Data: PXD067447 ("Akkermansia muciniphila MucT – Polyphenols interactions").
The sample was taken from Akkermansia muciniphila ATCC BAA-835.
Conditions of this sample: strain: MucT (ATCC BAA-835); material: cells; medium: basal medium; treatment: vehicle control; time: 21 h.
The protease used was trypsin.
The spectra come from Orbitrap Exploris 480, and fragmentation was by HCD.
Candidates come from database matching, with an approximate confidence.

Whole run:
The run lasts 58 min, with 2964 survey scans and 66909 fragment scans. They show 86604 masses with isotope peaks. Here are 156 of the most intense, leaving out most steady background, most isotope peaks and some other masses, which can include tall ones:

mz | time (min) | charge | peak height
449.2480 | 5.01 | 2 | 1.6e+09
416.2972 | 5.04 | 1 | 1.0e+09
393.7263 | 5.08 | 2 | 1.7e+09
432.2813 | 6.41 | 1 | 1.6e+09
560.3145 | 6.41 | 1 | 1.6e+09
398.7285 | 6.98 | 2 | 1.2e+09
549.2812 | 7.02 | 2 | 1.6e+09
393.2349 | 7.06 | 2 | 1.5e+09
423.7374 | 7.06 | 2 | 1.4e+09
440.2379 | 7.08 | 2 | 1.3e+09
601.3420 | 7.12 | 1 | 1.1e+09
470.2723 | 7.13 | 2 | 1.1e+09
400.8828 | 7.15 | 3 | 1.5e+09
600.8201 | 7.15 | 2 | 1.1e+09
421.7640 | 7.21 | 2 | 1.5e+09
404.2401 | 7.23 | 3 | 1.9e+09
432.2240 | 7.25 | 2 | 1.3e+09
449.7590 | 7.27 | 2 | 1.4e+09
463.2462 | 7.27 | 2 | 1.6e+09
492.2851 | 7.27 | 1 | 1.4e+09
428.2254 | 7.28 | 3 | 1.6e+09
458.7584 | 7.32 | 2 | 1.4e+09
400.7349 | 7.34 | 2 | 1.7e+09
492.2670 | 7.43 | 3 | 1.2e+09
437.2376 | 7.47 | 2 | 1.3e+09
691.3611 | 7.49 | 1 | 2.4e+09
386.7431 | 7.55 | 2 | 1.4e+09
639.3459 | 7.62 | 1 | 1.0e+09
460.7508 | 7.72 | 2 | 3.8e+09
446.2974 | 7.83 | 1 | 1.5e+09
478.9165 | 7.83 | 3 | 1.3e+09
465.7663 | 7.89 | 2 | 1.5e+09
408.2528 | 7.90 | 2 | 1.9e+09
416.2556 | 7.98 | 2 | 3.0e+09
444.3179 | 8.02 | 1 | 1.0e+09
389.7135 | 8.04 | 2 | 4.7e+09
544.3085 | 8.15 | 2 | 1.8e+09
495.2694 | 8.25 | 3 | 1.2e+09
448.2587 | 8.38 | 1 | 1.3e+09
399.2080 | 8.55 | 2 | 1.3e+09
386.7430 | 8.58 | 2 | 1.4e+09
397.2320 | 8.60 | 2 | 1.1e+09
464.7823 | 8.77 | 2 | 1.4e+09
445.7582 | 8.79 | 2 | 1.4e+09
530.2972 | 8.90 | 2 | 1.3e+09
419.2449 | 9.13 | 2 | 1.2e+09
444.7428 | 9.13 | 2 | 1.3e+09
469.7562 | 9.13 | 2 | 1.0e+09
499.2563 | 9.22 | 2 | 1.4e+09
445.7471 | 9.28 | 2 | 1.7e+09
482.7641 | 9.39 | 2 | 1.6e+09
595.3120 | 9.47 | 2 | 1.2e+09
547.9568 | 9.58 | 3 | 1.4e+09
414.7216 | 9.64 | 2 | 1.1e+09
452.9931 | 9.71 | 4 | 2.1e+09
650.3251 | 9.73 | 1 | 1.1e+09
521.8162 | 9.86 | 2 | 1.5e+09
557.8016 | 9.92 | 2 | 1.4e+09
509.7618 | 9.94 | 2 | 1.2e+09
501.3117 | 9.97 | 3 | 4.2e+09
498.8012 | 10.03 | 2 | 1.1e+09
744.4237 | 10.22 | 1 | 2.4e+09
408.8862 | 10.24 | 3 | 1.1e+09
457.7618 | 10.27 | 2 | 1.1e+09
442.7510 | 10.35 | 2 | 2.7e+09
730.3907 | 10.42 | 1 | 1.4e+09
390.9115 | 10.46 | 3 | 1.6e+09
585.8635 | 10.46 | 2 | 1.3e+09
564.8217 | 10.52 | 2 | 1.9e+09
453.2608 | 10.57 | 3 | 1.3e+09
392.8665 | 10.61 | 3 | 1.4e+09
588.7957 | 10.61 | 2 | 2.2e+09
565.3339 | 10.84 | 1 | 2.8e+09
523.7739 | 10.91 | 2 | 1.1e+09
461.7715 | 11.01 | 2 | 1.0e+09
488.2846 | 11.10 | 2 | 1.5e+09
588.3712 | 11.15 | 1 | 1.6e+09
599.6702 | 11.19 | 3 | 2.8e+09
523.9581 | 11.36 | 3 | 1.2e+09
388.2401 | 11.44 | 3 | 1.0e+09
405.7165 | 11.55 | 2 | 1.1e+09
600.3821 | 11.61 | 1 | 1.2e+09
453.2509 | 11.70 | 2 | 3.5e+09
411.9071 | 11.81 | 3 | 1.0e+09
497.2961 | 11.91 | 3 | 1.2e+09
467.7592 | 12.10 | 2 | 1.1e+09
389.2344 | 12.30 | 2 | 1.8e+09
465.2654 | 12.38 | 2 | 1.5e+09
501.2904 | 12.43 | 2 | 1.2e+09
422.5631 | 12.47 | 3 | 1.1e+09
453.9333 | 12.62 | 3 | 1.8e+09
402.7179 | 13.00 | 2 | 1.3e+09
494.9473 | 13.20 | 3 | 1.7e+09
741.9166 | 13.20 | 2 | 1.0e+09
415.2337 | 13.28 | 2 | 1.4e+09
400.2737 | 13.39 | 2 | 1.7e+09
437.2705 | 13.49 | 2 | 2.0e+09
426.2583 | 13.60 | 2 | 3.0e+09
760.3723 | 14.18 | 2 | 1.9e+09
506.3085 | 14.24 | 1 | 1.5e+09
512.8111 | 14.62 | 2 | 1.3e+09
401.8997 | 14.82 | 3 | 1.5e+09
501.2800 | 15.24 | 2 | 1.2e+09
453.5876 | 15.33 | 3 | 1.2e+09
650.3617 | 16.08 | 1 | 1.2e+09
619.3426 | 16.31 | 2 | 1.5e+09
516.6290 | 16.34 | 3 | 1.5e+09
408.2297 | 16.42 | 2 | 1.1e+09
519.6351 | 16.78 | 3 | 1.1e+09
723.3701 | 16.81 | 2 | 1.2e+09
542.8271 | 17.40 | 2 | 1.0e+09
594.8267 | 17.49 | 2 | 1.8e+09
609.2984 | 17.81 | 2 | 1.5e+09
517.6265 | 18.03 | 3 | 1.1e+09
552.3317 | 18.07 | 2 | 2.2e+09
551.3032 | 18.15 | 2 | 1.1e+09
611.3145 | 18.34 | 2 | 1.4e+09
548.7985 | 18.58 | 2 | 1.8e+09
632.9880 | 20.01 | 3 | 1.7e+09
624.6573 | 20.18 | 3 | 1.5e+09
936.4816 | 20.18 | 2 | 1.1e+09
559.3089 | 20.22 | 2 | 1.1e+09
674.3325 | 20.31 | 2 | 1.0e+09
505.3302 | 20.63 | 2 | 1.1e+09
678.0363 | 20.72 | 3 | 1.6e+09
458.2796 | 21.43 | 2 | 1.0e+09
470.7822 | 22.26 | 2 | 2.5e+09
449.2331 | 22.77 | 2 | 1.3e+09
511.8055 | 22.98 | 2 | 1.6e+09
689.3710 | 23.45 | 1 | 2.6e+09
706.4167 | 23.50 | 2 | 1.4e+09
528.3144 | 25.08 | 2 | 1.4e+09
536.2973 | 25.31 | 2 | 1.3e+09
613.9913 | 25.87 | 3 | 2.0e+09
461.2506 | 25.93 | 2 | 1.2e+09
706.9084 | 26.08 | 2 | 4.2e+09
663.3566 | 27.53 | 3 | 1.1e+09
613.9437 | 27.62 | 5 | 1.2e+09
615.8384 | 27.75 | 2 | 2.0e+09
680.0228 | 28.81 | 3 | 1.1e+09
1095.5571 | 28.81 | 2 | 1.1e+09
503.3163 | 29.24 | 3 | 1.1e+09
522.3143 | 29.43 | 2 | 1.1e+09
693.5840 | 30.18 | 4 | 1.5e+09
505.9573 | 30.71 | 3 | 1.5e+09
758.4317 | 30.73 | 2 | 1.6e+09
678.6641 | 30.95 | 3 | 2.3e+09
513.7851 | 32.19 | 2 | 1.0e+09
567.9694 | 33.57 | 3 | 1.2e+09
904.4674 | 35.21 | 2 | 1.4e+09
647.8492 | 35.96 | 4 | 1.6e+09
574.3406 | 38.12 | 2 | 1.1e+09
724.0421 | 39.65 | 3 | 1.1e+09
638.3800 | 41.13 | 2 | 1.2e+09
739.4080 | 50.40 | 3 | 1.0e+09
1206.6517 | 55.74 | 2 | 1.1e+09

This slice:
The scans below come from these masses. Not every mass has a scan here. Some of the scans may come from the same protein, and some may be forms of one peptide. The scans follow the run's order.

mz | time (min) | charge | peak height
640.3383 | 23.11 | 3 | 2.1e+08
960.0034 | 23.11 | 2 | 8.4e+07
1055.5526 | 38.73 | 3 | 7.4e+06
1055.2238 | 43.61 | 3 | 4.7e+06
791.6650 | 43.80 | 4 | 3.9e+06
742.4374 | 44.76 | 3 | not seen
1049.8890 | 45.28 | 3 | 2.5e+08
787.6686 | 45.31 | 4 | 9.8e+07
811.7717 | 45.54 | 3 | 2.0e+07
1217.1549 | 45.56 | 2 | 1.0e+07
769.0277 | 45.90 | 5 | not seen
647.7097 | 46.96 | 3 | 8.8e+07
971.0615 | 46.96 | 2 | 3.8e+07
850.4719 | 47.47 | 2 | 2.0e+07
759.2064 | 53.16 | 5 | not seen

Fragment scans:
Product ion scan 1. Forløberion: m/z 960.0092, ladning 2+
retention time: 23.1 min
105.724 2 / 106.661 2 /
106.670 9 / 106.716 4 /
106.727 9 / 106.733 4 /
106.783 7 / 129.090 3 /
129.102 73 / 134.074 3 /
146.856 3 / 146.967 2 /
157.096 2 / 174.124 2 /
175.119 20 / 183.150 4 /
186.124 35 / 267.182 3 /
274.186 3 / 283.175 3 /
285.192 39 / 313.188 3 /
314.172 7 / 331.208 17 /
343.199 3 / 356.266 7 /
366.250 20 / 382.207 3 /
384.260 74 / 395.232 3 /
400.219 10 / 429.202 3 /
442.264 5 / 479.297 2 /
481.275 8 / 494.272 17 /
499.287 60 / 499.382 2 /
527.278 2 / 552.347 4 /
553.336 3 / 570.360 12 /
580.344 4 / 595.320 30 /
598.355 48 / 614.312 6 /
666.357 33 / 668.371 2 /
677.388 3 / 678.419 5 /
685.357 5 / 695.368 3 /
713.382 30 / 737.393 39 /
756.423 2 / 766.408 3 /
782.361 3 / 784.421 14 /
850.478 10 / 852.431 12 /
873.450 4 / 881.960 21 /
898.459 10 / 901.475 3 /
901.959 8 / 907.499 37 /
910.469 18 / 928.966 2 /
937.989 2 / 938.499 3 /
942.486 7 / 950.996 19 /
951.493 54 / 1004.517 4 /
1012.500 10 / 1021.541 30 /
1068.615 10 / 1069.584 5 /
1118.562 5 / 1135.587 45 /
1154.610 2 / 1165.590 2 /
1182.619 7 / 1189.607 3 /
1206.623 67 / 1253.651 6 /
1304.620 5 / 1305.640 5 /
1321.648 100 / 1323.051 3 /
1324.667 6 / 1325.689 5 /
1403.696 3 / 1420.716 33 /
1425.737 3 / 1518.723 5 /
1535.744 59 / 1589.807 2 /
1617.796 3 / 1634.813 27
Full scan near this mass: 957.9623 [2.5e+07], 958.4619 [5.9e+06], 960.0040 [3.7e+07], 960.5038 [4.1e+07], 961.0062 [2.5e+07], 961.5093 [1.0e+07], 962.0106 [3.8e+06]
Sequence: VGKVDVDANNGLAATYGVR
Estimated probability: 90%
Fragment annotation: 129.10 = a2+, 157.10 = b2+, 175.12 = y1+, 186.12 = int. GK, 267.18 = b3-H2O+, 274.19 = y2+, 285.19 = b3+, 313.19 = int. GLAA, 314.17 = int. VDV, 331.21 = y3+, 343.20 = int. KVD, 356.27 = a4+, 366.25 = b4-H2O+, 384.26 = b4+, 400.22 = int. GKVD, 442.26 = int. KVDV, 481.28 = b5-H2O+, 494.27 = y4+, 499.29 = b5+, 570.36 = a6+, 580.34 = b6-H2O+, 595.32 = y5+, 598.36 = b6+, 666.36 = y6+, 695.37 = b7-H2O+, 713.38 = b7+, 737.39 = y7+, 756.42 = a8+, 766.41 = b8-H2O+, 784.42 = b8+, 850.48 = y8+, 873.45 = y17-NH3++, 881.96 = y17++, 898.46 = b9+, 901.96 = y18-NH3++, 907.50 = y9+, 910.47 = y18++, 951.00 = p-H2O++, 951.49 = p-NH3++, 1004.52 = y10-NH3+, 1012.50 = b10+, 1021.54 = y10+, 1118.56 = y11-NH3+, 1135.59 = y11+, 1154.61 = a12+, 1165.59 = b12-NH3+, 1182.62 = b12+, 1206.62 = y12+, 1253.65 = b13+, 1304.62 = y13-NH3+, 1321.65 = y13+, 1403.70 = y14-NH3+, 1420.72 = y14+, 1425.74 = b15+, 1518.72 = y15-NH3+, 1535.74 = y15+, 1617.80 = y16-NH3+, 1634.81 = y16+

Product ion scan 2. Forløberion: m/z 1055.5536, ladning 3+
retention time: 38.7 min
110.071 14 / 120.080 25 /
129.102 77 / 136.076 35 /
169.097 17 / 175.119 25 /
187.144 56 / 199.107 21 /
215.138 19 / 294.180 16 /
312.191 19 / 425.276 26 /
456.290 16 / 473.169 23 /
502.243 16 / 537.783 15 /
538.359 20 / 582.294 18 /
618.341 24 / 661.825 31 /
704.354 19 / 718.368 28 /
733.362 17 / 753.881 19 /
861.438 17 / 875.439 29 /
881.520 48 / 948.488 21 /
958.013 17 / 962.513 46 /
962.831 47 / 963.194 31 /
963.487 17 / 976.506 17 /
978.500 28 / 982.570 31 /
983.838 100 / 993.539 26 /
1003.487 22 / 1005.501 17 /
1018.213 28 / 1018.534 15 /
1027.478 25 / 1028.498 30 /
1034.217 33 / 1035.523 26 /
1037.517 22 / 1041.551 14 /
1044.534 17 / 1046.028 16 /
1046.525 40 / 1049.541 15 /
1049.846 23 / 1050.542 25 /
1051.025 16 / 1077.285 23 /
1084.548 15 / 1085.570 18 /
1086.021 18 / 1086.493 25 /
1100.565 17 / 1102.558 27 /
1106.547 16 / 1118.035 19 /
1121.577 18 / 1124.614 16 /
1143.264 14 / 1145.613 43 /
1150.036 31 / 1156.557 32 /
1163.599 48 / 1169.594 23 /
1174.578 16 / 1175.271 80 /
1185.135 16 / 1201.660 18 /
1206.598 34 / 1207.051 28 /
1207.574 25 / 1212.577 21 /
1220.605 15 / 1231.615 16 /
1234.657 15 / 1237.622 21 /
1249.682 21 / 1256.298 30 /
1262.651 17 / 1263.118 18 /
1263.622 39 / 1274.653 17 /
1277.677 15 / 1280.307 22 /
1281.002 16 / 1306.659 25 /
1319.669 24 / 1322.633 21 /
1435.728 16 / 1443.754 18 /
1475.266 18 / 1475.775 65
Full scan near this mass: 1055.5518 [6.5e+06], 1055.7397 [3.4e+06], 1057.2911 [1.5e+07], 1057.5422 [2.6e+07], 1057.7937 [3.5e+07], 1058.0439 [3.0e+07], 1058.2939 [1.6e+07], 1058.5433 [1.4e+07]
Sequence: TIPTLLIIKDGEIM(ox)DTMVGASSKDAIMQR isolated at M+1
Estimated probability: 60%
Not ruled out: TIPTLLIIKDGEIMDTM(ox)VGASSKDAIMQR isolated at M+1 (confidence 40%)
The fragments leave the site open.
Fragment annotation (best match): 175.12 = y1+, 187.14 = a2+, 215.14 = b2+, 294.18 = b3-H2O+, 312.19 = b3+, 582.29 = y11++, 618.34 = y5+, 733.36 = y6+, 948.49 = y8+, 983.84 = y27+++, 1035.52 = y9+, 1049.54 = p-NH3+++, 1106.55 = y10+, 1118.04 = y21-CH4SO++, 1150.04 = y21++, 1163.60 = y11+, 1174.58 = y22-CH4SO++, 1206.60 = y22++, 1262.65 = y12+, 1263.12 = y23++, 1263.62 = y23++ isotope, 1319.67 = y24++, 1475.27 = y27++, 1475.78 = y27++ isotope

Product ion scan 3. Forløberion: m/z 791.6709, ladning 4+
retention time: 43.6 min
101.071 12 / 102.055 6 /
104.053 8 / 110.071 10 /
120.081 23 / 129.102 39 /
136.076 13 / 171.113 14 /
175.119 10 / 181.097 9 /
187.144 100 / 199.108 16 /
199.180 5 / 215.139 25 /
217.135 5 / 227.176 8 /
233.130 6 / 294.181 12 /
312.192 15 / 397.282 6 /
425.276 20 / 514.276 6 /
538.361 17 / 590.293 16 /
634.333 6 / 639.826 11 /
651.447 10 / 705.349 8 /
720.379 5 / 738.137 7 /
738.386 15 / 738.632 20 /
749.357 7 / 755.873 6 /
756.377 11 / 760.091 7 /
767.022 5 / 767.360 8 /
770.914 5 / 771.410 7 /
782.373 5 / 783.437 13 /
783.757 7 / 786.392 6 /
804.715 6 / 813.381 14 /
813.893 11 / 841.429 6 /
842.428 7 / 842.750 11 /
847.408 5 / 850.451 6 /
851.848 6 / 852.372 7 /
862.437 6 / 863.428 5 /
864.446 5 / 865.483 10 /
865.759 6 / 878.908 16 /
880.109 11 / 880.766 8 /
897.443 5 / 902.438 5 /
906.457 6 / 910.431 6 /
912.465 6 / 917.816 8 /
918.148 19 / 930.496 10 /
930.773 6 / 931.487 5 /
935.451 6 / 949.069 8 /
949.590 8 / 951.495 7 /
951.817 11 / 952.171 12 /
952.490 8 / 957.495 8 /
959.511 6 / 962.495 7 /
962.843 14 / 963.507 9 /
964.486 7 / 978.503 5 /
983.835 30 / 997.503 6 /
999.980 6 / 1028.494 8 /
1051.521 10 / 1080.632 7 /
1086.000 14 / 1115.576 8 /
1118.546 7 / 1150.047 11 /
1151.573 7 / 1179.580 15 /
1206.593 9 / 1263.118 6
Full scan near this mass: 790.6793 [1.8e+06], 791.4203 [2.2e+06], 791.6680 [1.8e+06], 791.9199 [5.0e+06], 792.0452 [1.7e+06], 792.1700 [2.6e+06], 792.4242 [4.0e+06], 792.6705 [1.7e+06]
Sequence: TIPTLLIIKDGEIMDTMVGASSKDAIM(ox)QR
Estimated probability: 90%
Fragment annotation: 101.07 = imm(Q), 102.06 = imm(E), 104.05 = imm(M), 171.11 = int. PT-CO, 175.12 = y1+, 181.10 = int. PT-H2O, 187.14 = a2+, 199.11 = int. PT, 199.18 = int. LL-CO, 215.14 = b2+, 227.18 = int. LL, 294.18 = b3-H2O+, 312.19 = b3+, 425.28 = int. IPTL, 538.36 = int. PTLLI, 590.29 = y11++, 634.33 = y5+, 639.83 = y12++, 651.45 = int. PTLLII, 705.35 = y13++, 738.14 = y27++++, 738.39 = y27++++ isotope, 738.63 = y27++++ 2nd isotope, 749.36 = y6+, 755.87 = y14++, 767.02 = y21+++, 767.36 = y21+++ isotope, 804.72 = y22+++, 813.38 = y15++, 842.43 = y23+++, 878.91 = y16++, 880.11 = y24+++, 917.82 = y25+++, 918.15 = y25+++ isotope, 935.45 = y17++, 951.50 = y26+++, 964.49 = y8+, 983.84 = y27+++, 999.98 = y18++, 1028.49 = y19++, 1051.52 = y9+, 1086.00 = y20++, 1115.58 = y11-CH4SO+, 1150.05 = y21++, 1179.58 = y11+, 1206.59 = y22++, 1263.12 = y23++

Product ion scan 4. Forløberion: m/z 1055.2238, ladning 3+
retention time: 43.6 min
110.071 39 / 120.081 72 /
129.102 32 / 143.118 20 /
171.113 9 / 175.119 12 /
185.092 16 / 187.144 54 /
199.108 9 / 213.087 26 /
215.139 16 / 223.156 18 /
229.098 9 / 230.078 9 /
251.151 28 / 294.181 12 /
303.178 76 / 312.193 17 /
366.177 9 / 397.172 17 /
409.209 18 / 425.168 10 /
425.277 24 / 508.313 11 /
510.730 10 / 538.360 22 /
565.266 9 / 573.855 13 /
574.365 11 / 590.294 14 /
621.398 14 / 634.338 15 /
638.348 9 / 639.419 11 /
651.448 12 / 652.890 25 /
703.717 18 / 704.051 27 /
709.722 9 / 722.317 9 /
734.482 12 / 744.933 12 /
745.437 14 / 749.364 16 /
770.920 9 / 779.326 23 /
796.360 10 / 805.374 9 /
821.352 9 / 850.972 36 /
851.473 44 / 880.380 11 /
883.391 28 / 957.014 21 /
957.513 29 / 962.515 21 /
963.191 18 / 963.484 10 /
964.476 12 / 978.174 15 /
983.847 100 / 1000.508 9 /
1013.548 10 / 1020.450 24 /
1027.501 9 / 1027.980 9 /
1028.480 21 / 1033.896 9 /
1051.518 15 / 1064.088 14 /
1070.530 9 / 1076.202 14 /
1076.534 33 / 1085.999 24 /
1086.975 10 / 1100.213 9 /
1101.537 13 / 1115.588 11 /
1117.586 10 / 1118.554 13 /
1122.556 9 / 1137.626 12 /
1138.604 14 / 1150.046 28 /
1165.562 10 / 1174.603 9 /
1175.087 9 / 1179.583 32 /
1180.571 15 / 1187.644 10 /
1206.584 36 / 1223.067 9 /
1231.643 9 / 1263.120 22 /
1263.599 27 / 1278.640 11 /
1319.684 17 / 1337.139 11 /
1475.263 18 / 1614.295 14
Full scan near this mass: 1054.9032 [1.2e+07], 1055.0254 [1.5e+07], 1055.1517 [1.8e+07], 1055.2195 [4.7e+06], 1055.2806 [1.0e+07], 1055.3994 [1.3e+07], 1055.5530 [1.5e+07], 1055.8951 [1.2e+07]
Same neutral mass as scan 3, at another charge and at about the same time. The peaks in common include scan 3's y11+, y11++, y19++, y20++, y21++, y22++, y23++ and y27+++.
Sequence: TIPTLLIIKDGEIMDTMVGASSKDAIM(ox)QR
Estimated probability: 95%
Fragment annotation: 175.12 = y1+, 187.14 = a2+, 215.14 = b2+, 294.18 = b3-H2O+, 303.18 = y2+, 312.19 = b3+, 366.18 = y6-H2O++, 425.28 = int. IPTL, 508.31 = b5-H2O+, 538.36 = int. PTLLI, 574.37 = b11-H2O++, 590.29 = y11++, 621.40 = b6-H2O+, 634.34 = y5+, 639.42 = b6+, 651.45 = int. PTLLII, 734.48 = b7-H2O+, 749.36 = y6+, 964.48 = y8+, 983.85 = y27+++, 1028.48 = y19++, 1051.52 = y9+, 1086.00 = y20++, 1115.59 = y11-CH4SO+, 1122.56 = y10+, 1150.05 = y21++, 1179.58 = y11+, 1206.58 = y22++, 1263.12 = y23++, 1278.64 = y12+, 1319.68 = y24++, 1475.26 = y27++

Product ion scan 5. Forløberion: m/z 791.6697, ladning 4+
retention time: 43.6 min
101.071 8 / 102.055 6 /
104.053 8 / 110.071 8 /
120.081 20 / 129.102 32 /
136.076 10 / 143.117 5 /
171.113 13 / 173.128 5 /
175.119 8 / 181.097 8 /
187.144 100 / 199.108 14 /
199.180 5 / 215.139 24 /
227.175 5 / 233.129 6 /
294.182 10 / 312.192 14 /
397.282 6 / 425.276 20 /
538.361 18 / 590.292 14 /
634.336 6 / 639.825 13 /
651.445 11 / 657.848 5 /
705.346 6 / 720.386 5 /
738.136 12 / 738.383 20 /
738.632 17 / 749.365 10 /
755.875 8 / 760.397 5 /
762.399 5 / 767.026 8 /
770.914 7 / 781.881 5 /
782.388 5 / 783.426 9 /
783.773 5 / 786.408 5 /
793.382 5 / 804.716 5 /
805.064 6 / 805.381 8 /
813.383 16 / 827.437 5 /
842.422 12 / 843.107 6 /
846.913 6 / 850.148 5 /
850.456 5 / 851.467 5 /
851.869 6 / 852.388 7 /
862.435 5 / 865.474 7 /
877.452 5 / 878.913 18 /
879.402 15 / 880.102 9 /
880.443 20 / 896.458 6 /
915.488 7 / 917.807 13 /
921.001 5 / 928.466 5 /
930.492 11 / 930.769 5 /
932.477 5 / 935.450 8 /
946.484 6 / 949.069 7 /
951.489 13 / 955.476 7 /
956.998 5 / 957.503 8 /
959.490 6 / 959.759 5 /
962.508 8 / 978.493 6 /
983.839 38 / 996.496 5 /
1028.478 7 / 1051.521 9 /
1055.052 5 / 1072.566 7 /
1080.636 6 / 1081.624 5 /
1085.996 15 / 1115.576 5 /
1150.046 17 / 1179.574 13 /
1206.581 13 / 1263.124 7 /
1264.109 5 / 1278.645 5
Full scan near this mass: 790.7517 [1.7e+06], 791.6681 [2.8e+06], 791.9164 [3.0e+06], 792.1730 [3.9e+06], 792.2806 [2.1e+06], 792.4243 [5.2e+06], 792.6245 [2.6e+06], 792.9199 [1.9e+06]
Same neutral mass as scan 4, at another charge and at about the same time. Shared peaks include that scan's y11++, y12+, y19++, y20++, y21++, y22++, y23++ and y27+++.
Sequence: TIPTLLIIKDGEIMDTMVGASSKDAIM(ox)QR
Estimated probability: 99%
Fragment annotation: 101.07 = imm(Q), 102.06 = imm(E), 104.05 = imm(M), 171.11 = int. PT-CO, 175.12 = y1+, 181.10 = int. PT-H2O, 187.14 = a2+, 199.11 = int. PT, 199.18 = int. LL-CO, 215.14 = b2+, 227.18 = int. LL, 294.18 = b3-H2O+, 312.19 = b3+, 425.28 = int. IPTL, 538.36 = int. PTLLI, 590.29 = y11++, 634.34 = y5+, 639.83 = y12++, 651.45 = int. PTLLII, 705.35 = y13++, 738.14 = y27++++, 738.38 = y27++++ isotope, 738.63 = y27++++ 2nd isotope, 749.37 = y6+, 755.88 = y14++, 767.03 = y21+++, 804.72 = y22+++, 813.38 = y15++, 842.42 = y23+++, 877.45 = y7+, 878.91 = y16++, 880.10 = y24+++, 880.44 = y24+++ isotope, 917.81 = y25+++, 935.45 = y17++, 946.48 = y8-H2O+, 951.49 = y26+++, 983.84 = y27+++, 1028.48 = y19++, 1051.52 = y9+, 1086.00 = y20++, 1115.58 = y11-CH4SO+, 1150.05 = y21++, 1179.57 = y11+, 1206.58 = y22++, 1263.12 = y23++, 1278.65 = y12+

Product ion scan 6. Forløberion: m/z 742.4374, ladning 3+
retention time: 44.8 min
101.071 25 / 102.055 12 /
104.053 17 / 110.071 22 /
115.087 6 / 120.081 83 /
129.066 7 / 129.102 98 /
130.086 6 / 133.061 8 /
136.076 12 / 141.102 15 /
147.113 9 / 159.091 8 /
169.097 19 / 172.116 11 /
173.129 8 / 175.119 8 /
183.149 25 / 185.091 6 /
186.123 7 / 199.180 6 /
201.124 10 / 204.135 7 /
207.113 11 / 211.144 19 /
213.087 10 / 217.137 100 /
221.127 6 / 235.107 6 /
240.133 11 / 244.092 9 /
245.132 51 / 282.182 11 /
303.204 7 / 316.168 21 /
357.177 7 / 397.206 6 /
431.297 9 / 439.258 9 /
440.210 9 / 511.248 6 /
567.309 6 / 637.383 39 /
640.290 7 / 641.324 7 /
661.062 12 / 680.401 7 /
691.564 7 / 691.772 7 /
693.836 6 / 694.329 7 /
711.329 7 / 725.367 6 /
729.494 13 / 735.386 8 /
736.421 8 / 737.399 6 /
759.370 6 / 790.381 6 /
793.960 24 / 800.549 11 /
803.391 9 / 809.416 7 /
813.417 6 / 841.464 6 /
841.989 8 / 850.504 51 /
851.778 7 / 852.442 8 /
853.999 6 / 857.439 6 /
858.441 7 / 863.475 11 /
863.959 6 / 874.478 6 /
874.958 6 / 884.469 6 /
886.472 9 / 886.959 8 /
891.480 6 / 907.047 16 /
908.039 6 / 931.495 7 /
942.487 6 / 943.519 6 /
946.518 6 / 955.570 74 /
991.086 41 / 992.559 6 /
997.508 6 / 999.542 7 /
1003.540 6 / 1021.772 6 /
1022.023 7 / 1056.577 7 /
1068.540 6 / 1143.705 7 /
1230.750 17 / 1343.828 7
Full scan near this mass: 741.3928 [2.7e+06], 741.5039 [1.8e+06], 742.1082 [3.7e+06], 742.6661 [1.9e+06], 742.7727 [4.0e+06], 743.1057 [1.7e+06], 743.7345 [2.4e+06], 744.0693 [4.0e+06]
Sequence: MIAPIIDQLSTELAGKIKVGK
Estimated probability: 99%
Fragment annotation: 101.07 = imm(Q), 102.06 = imm(E), 104.05 = imm(M), 129.10 = y1-H2O+, 130.09 = y1-NH3+, 147.11 = y1+, 186.12 = y2-H2O+, 204.14 = y2+, 217.14 = a2+, 245.13 = b2+, 282.18 = int. IAP, 303.20 = y3+, 316.17 = b3+, 357.18 = int. IDQ, 431.30 = y4+, 439.26 = int. PIID, 637.38 = y18+++, 661.06 = y19+++, 680.40 = int. PIIDQL, 729.49 = y7+, 793.96 = y15++, 800.55 = y8+, 841.46 = b16++, 841.99 = y16-NH3++, 850.50 = y16++, 907.05 = y17++, 955.57 = y18++, 991.09 = y19++, 1143.71 = y11+, 1230.75 = y12+, 1343.83 = y13+

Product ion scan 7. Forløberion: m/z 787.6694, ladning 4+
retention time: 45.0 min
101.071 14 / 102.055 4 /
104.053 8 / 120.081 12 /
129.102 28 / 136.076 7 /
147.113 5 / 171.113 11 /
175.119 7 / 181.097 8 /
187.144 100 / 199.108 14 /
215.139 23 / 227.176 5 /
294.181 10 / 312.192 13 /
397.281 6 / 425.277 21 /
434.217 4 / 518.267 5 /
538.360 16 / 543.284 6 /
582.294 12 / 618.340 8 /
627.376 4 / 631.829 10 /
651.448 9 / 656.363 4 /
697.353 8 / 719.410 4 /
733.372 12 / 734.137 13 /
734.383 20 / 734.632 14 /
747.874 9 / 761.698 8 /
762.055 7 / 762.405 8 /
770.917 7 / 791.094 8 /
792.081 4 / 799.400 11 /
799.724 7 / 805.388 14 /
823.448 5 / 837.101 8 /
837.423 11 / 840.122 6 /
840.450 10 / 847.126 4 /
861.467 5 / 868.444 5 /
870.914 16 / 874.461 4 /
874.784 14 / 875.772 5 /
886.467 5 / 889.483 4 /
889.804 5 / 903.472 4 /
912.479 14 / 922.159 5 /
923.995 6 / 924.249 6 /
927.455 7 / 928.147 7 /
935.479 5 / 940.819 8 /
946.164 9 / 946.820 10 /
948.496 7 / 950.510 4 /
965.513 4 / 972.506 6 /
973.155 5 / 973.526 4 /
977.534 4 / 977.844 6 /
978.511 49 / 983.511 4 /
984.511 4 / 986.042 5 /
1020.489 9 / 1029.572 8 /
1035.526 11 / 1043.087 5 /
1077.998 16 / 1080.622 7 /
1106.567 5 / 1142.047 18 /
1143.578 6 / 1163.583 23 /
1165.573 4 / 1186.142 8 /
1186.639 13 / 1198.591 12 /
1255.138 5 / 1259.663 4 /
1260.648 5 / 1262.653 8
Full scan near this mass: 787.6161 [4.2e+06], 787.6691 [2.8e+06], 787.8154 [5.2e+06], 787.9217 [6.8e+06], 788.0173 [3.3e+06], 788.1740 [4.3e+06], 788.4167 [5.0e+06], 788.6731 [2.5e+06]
Compared with scan 4, the neutral mass is about 16.00 Da lighter. The peaks in common include that scan's b2+, b3+ and y1+. Moved by the same mass: that scan's y5+ to 618.34, y6+ to 733.37, y8+ to 948.50, y9+ to 1035.53, y10+ to 1106.57.
Sequence: TIPTLLIIKDGEIMDTMVGASSKDAIMQR
Estimated probability: 99%
Fragment annotation: 101.07 = imm(Q), 102.06 = imm(E), 104.05 = imm(M), 171.11 = int. PT-CO, 175.12 = y1+, 181.10 = int. PT-H2O, 187.14 = a2+, 199.11 = int. PT, 215.14 = b2+, 227.18 = int. LL, 294.18 = b3-H2O+, 312.19 = b3+, 425.28 = int. IPTL, 434.22 = y3+, 518.27 = y9++, 538.36 = int. PTLLI, 582.29 = y11++, 618.34 = y5+, 631.83 = y12++, 651.45 = int. PTLLII, 697.35 = y13++, 733.37 = y6+, 734.14 = y27++++, 734.38 = y27++++ isotope, 734.63 = y27++++ 2nd isotope, 747.87 = y14++, 761.70 = y21+++, 762.41 = y28++++, 799.40 = y22+++, 805.39 = y15++, 837.10 = y23+++, 861.47 = y7+, 870.91 = y16++, 874.78 = y24+++, 912.48 = y25+++, 927.46 = y17++, 946.16 = y26+++, 948.50 = y8+, 978.51 = y27+++, 1020.49 = y19++, 1035.53 = y9+, 1078.00 = y20++, 1106.57 = y10+, 1142.05 = y21++, 1163.58 = y11+, 1198.59 = y22++, 1255.14 = y23++, 1262.65 = y12+

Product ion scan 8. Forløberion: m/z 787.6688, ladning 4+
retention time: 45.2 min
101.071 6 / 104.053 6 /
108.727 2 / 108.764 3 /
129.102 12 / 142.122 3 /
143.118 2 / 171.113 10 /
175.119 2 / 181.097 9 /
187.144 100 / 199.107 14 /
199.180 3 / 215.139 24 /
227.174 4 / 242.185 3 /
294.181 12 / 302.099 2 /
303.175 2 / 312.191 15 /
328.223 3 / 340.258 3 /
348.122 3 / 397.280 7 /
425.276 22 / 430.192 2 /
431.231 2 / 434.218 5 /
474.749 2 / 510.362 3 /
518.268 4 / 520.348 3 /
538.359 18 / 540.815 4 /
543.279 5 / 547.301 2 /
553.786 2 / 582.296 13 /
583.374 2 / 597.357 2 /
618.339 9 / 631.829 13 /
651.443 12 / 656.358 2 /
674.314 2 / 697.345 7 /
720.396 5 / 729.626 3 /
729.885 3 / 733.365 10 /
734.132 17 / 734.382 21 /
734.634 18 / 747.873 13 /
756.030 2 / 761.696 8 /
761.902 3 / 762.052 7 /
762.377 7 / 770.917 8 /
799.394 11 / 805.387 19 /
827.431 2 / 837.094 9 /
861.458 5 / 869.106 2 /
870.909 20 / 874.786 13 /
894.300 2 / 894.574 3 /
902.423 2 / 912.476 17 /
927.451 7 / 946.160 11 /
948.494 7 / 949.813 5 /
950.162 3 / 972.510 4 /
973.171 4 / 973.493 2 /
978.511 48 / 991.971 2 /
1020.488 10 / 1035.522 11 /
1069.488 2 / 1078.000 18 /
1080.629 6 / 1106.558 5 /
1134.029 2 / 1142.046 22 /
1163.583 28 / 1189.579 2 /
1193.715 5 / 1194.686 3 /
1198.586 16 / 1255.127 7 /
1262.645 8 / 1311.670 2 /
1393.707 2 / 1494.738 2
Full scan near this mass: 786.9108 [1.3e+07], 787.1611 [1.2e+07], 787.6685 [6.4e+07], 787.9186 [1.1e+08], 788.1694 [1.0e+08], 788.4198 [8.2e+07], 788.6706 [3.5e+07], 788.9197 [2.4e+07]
The same precursor as scan 7 and at about the same time. Recurring here: scan 7's y22+++, y23++, y23+++, y24+++, y25+++, y26+++, y27+++ and y27++++.
Sequence: TIPTLLIIKDGEIMDTMVGASSKDAIMQR
Estimated probability: 99%
Fragment annotation: 101.07 = imm(Q), 104.05 = imm(M), 171.11 = int. PT-CO, 175.12 = y1+, 181.10 = int. PT-H2O, 187.14 = a2+, 199.11 = int. PT, 199.18 = int. LL-CO, 215.14 = b2+, 227.17 = int. LL, 242.19 = int. IK, 294.18 = b3-H2O+, 302.10 = int. DGE, 303.18 = y2+, 312.19 = b3+, 328.22 = int. TLL, 340.26 = int. LLI, 348.12 = int. MDT, 425.28 = int. IPTL, 430.19 = int. KDGE, 431.23 = y7++, 434.22 = y3+, 474.75 = y8++, 518.27 = y9++, 538.36 = int. PTLLI, 547.30 = y4+, 553.79 = y10++, 582.30 = y11++, 618.34 = y5+, 631.83 = y12++, 651.44 = int. PTLLII, 697.35 = y13++, 733.37 = y6+, 734.13 = y27++++, 734.38 = y27++++ isotope, 734.63 = y27++++ 2nd isotope, 747.87 = y14++, 761.70 = y21+++, 799.39 = y22+++, 805.39 = y15++, 837.09 = y23+++, 861.46 = y7+, 870.91 = y16++, 874.79 = y24+++, 912.48 = y25+++, 927.45 = y17++, 946.16 = y26+++, 948.49 = y8+, 978.51 = y27+++, 991.97 = y18++, 1020.49 = y19++, 1035.52 = y9+, 1069.49 = y20-NH3++, 1078.00 = y20++, 1106.56 = y10+, 1142.05 = y21++, 1163.58 = y11+, 1189.58 = y22-H2O++, 1198.59 = y22++, 1255.13 = y23++, 1262.65 = y12+, 1311.67 = y24++, 1393.71 = y13+, 1494.74 = y14+

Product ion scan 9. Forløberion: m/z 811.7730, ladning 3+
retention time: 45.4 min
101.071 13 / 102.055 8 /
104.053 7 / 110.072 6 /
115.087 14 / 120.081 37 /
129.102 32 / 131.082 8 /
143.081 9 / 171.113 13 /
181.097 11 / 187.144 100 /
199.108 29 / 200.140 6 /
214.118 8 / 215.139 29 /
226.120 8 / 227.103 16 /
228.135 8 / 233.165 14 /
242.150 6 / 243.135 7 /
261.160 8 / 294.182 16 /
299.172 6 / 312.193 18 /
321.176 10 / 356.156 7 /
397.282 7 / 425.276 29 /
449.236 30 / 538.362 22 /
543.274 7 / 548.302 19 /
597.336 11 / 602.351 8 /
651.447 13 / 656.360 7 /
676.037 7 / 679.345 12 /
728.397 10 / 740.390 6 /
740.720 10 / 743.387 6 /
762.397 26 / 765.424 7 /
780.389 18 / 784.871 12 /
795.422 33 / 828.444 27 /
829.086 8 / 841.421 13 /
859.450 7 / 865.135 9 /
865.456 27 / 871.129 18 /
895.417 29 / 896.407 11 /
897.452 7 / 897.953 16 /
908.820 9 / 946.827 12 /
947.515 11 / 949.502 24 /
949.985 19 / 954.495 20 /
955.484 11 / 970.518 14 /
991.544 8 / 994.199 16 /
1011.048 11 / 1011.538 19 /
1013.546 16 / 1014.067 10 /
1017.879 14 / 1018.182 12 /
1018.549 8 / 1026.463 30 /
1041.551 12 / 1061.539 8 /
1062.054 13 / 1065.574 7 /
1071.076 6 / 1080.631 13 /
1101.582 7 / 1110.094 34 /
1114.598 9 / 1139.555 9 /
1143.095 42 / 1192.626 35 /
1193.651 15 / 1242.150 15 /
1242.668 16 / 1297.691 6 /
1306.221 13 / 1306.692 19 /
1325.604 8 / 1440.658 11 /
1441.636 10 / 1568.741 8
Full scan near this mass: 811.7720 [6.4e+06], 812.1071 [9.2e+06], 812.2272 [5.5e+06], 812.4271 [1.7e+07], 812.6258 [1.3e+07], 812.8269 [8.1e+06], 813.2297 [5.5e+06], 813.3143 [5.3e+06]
Compared with scan 8, this peptide measures about 714.35 Da lighter. Shared peaks include scan 8's b2+ and b3+. Moved by the same mass: that scan's y9+ to 321.18 (y3+ here), y11+ to 449.24 (y5+ here), y12+ to 548.30 (y6+ here), y13+ to 679.35 (y7+ here), y14+ to 780.39 (y8+ here).
Sequence: TIPTLLIIKDGEIMDTMVGASSK
Estimated probability: 99%
Fragment annotation: 102.06 = imm(E), 104.05 = imm(M), 129.10 = y1-H2O+, 187.14 = a2+, 215.14 = b2+, 228.14 = int. VGA, 294.18 = b3-H2O+, 312.19 = b3+, 321.18 = y3+, 425.28 = int. IPTL, 449.24 = y5+, 538.36 = int. PTLLI, 548.30 = y6+, 651.45 = int. PTLLII, 679.35 = y7+, 740.39 = y21+++, 740.72 = y21+++ isotope, 780.39 = y8+, 784.87 = y15++, 841.42 = y16++, 895.42 = y9+, 897.95 = y17++, 954.50 = y18++, 1011.05 = y19++, 1026.46 = y10+, 1101.58 = y21-NH3++, 1110.09 = y21++, 1139.56 = y11+, 1325.60 = y13+, 1440.66 = y14+, 1568.74 = y15+

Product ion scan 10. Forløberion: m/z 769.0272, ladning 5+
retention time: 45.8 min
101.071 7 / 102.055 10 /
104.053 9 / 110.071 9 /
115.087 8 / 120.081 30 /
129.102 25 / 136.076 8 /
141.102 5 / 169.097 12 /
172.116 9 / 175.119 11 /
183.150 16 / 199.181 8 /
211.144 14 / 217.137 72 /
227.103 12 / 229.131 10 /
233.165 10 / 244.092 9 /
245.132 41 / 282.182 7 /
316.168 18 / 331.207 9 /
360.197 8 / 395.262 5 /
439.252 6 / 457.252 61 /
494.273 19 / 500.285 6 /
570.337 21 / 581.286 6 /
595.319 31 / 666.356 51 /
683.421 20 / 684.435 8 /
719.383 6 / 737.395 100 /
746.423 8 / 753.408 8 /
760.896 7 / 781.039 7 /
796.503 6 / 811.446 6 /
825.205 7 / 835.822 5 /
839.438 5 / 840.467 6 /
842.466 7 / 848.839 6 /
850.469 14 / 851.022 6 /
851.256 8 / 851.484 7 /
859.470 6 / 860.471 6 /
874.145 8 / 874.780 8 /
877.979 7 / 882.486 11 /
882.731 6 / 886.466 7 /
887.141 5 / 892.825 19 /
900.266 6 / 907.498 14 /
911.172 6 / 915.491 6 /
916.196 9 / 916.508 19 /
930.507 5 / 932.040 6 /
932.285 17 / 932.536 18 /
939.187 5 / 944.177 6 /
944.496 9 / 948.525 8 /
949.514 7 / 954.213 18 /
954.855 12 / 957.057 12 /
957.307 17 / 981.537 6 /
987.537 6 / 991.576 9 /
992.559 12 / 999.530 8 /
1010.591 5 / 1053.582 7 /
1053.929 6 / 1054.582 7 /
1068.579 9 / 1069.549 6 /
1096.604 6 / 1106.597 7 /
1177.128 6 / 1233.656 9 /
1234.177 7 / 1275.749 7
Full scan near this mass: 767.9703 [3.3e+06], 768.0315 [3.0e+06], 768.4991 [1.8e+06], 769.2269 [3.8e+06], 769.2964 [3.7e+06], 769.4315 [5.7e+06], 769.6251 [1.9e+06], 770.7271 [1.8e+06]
Compared with scan 1, the neutral mass is about 1922.10 Da heavier. Recurring here: that scan's y1+, y3+, y4+, y5+, y6+, y7+, y8+ and y9+.
Sequence: MIAPIIDQLSTELAGKIKVGKVDVDANNGLAATYGVR
Estimated probability: 90%
Fragment annotation: 101.07 = imm(Q), 102.06 = imm(E), 104.05 = imm(M), 136.08 = imm(Y), 175.12 = y1+, 217.14 = a2+, 245.13 = b2+, 282.18 = int. IAP, 316.17 = b3+, 331.21 = y3+, 360.20 = y7-H2O++, 395.26 = int. IAPI, 439.25 = int. PIID, 494.27 = y4+, 595.32 = y5+, 666.36 = y6+, 719.38 = y7-H2O+, 737.40 = y7+, 850.47 = y8+, 907.50 = y9+, 949.51 = y28+++

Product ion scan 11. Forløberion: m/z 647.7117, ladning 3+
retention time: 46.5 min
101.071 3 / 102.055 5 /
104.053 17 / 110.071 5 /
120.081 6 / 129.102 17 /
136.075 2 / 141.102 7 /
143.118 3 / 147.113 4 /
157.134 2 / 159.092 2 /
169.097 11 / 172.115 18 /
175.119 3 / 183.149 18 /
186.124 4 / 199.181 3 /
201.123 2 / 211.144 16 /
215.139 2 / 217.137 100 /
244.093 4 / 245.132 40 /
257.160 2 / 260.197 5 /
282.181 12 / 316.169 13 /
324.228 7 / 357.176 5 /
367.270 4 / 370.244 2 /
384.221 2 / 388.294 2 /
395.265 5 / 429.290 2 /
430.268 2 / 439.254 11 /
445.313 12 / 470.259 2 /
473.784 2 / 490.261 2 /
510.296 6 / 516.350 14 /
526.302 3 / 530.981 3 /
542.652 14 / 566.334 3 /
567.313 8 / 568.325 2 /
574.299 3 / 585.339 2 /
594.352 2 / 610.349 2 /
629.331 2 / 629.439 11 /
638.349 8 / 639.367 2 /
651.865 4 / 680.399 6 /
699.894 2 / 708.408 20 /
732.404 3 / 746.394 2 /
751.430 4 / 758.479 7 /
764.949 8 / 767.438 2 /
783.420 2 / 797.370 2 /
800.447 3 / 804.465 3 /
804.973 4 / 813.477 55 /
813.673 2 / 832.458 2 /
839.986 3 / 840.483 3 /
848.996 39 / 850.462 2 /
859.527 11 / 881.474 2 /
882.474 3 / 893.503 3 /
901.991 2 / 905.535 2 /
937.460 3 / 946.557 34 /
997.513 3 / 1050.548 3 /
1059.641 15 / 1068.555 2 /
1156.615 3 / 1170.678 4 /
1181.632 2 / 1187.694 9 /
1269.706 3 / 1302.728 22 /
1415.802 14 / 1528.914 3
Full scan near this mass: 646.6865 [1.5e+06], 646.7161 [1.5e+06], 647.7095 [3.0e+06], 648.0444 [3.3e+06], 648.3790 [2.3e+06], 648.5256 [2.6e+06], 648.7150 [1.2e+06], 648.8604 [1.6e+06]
Relative to scan 6, the neutral mass is about 284.18 Da lighter. The peaks in common include scan 6's b2+, b3+ and y1+. Moved by the same mass, divided by the ion's charge: that scan's y7+ to 445.31 (y4+ here), y11+ to 859.53 (y8+ here), y12+ to 946.56 (y9+ here), y13+ to 1059.64 (y10+ here), y15++ to 651.87 (y12++ here).
Sequence: MIAPIIDQLSTELAGKIK
Estimated probability: 99%
Fragment annotation: 101.07 = imm(Q), 102.06 = imm(E), 104.05 = imm(M), 129.10 = y1-H2O+, 141.10 = int. AP-CO, 147.11 = y1+, 169.10 = int. AP, 183.15 = int. PI-CO, 186.12 = int. GK, 201.12 = int. LS, 211.14 = int. PI, 217.14 = a2+, 244.09 = int. DQ, 245.13 = b2+, 257.16 = int. AGK, 260.20 = y2+, 282.18 = int. IAP, 316.17 = b3+, 324.23 = int. PII, 357.18 = int. IDQ, 370.24 = int. LAGK, 388.29 = y3+, 395.27 = int. IAPI, 430.27 = y8++, 439.25 = int. PIID, 445.31 = y4+, 470.26 = int. IIDQ, 473.78 = y9++, 516.35 = y5+, 526.30 = b5+, 542.65 = y15+++, 566.33 = y16+++, 567.31 = int. PIIDQ, 594.35 = y11++, 629.44 = y6+, 651.87 = y12++, 680.40 = int. PIIDQL, 699.89 = y13-NH3++, 708.41 = y13++, 758.48 = y7+, 764.95 = y14++, 804.47 = y15-H2O++, 804.97 = y15-H2O++ isotope, 813.48 = y15++, 832.46 = b16-H2O++, 839.99 = y16-H2O++, 840.48 = y16-NH3++, 849.00 = y16++, 859.53 = y8+, 882.47 = b8+, 905.54 = y17++, 946.56 = y9+, 1059.64 = y10+, 1170.68 = y11-NH3+, 1187.69 = y11+, 1302.73 = y12+, 1415.80 = y13+

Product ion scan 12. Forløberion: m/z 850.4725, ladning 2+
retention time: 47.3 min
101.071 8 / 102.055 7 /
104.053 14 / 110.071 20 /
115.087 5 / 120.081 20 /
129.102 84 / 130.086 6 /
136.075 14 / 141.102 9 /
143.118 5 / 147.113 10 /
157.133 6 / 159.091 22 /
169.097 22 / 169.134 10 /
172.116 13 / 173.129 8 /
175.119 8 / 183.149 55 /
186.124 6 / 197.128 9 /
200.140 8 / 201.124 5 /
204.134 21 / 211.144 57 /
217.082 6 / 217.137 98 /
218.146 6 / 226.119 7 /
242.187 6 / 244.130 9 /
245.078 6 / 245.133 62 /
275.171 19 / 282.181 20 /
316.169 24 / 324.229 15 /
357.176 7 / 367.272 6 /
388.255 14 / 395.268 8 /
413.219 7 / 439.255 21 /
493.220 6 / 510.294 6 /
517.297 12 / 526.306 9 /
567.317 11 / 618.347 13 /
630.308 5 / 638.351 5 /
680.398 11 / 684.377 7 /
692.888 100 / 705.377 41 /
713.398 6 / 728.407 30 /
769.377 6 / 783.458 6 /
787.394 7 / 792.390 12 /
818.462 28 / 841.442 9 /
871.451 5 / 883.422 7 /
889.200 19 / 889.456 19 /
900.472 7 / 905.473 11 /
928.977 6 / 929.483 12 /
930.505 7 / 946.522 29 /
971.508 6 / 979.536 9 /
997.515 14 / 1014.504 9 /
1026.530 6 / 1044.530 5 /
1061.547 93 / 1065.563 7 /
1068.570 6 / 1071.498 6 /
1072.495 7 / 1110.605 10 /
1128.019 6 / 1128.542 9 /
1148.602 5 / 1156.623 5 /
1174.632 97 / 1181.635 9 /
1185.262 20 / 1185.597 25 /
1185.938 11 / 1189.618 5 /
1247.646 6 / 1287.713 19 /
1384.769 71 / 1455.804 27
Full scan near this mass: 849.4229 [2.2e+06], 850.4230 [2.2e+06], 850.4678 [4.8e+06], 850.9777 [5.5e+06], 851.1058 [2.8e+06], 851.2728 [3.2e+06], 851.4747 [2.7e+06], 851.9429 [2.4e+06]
Compared with scan 11, the neutral mass is about 241.18 Da lighter. Recurring here: scan 11's b2+, b3+, b5+ and y1+. Moved by the same mass: scan 11's y4+ to 204.13 (y2+ here), y5+ to 275.17 (y3+ here), y6+ to 388.26 (y4+ here), y7+ to 517.30 (y5+ here), y8+ to 618.35 (y6+ here).
Sequence: MIAPIIDQLSTELAGK
Estimated probability: 99%
Fragment annotation: 101.07 = imm(Q), 102.06 = imm(E), 104.05 = imm(M), 129.10 = y1-H2O+, 130.09 = y1-NH3+, 141.10 = int. AP-CO, 147.11 = y1+, 169.10 = int. AP, 173.13 = int. LS-CO, 183.15 = int. PI-CO, 186.12 = y2-H2O+, 201.12 = int. LS, 204.13 = y2+, 211.14 = int. PI, 217.14 = a2+, 245.13 = b2+, 275.17 = y3+, 282.18 = int. IAP, 316.17 = b3+, 324.23 = int. PII, 357.18 = int. IDQ, 388.26 = y4+, 395.27 = int. IAPI, 413.22 = b4+, 439.26 = int. PIID, 517.30 = y5+, 526.31 = b5+, 567.32 = int. PIIDQ, 618.35 = y6+, 680.40 = int. PIIDQL, 684.38 = y13-NH3++, 692.89 = y13++, 705.38 = y7+, 728.41 = y14++, 818.46 = y8+, 946.52 = y9+, 1044.53 = y10-NH3+, 1061.55 = y10+, 1065.56 = b10-NH3+, 1156.62 = y11-H2O+, 1174.63 = y11+, 1287.71 = y12+, 1384.77 = y13+, 1455.80 = y14+

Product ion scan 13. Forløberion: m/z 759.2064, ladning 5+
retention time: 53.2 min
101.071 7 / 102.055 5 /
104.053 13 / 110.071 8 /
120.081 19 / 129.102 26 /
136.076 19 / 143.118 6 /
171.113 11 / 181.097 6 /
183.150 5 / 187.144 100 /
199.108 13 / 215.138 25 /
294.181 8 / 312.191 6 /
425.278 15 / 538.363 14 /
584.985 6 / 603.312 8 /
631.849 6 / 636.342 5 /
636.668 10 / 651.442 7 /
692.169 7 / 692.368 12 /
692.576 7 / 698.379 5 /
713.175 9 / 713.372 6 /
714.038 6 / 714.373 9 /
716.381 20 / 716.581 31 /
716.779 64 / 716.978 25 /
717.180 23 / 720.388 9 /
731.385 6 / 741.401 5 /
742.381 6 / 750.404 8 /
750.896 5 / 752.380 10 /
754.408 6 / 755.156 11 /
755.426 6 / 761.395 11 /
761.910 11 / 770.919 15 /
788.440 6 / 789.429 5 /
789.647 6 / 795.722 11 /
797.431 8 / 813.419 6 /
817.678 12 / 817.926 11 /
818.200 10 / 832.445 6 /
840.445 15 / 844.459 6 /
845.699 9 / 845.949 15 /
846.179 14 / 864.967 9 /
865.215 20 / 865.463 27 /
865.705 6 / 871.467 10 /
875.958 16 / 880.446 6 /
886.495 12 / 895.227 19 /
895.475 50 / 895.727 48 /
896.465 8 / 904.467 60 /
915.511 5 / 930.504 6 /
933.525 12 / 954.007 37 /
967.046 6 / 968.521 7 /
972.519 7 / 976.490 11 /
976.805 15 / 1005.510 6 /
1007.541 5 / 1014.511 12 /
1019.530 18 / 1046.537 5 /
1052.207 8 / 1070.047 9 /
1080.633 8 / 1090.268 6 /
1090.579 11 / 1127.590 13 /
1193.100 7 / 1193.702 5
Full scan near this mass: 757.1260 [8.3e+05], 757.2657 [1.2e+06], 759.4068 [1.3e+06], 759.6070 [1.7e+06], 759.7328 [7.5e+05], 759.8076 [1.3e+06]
Relative to scan 7, this peptide measures about 644.35 Da heavier. Shared peaks include scan 7's b2+ and b3+. Moved by the same mass, divided by the ion's charge: that scan's y9++ to 840.45 (y14++ here), y11++ to 904.47 (y16++ here), y12++ to 954.01 (y17++ here), y13++ to 1019.53 (y18++ here), y14++ to 1070.05 (y19++ here).
Sequence: TIPTLLIIKDGEIMDTMVGASSKDAIMQRLRPFM
Estimated probability: 90%
Fragment annotation: 101.07 = imm(Q), 102.06 = imm(E), 104.05 = imm(M), 120.08 = imm(F), 187.14 = a2+, 215.14 = b2+, 294.18 = b3-H2O+, 312.19 = b3+, 425.28 = int. IPTL, 538.36 = int. PTLLI, 603.31 = y16+++, 631.85 = y10++, 636.34 = y17+++, 651.44 = int. PTLLII, 716.38 = y32^5, 716.58 = y32^5 isotope, 716.78 = y32^5 2nd isotope, 716.98 = y32^5 3rd isotope, 795.72 = y21+++, 840.45 = y14++, 875.96 = y15++, 895.48 = y16-H2O++, 904.47 = y16++, 930.50 = y7-NH3+, 954.01 = y17++, 976.49 = y26+++, 1019.53 = y18++, 1070.05 = y19++, 1193.10 = y21++

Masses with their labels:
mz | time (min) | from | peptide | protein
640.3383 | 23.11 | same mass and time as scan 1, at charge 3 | VGKVDVDANNGLAATYGVR | Thioredoxin (B2UPZ3)
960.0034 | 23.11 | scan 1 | VGKVDVDANNGLAATYGVR | Thioredoxin (B2UPZ3)
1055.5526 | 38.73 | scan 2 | TIPTLLIIKDGEIM(ox)DTMVGASSKDAIMQR isolated at M+1 (site uncertain) | Thioredoxin (B2UPZ3)
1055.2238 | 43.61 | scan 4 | TIPTLLIIKDGEIMDTMVGASSKDAIM(ox)QR | Thioredoxin (B2UPZ3)
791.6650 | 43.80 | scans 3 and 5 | TIPTLLIIKDGEIMDTMVGASSKDAIM(ox)QR | Thioredoxin (B2UPZ3)
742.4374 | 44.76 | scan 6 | MIAPIIDQLSTELAGKIKVGK | Thioredoxin (B2UPZ3)
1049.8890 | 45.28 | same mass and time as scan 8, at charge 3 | TIPTLLIIKDGEIMDTMVGASSKDAIMQR | Thioredoxin (B2UPZ3)
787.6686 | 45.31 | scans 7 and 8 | TIPTLLIIKDGEIMDTMVGASSKDAIMQR | Thioredoxin (B2UPZ3)
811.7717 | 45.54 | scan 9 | TIPTLLIIKDGEIMDTMVGASSK | Thioredoxin (B2UPZ3)
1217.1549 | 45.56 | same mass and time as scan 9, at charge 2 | TIPTLLIIKDGEIMDTMVGASSK | Thioredoxin (B2UPZ3)
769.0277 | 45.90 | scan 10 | MIAPIIDQLSTELAGKIKVGKVDVDANNGLAATYGVR | Thioredoxin (B2UPZ3)
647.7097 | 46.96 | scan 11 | MIAPIIDQLSTELAGKIK | Thioredoxin (B2UPZ3)
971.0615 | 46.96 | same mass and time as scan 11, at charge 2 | MIAPIIDQLSTELAGKIK | Thioredoxin (B2UPZ3)
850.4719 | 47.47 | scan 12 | MIAPIIDQLSTELAGK | Thioredoxin (B2UPZ3)
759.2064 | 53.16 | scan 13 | TIPTLLIIKDGEIMDTMVGASSKDAIMQRLRPFM | Thioredoxin (B2UPZ3)

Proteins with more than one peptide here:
- Scans 1, 2, 3, 4, 5, 6, 7, 8, 9, 10, 11, 12 and 13: 8 peptides of Thioredoxin (Amuc_0691, B2UPZ3). These scans cover residues 35-105 of its 105 residues.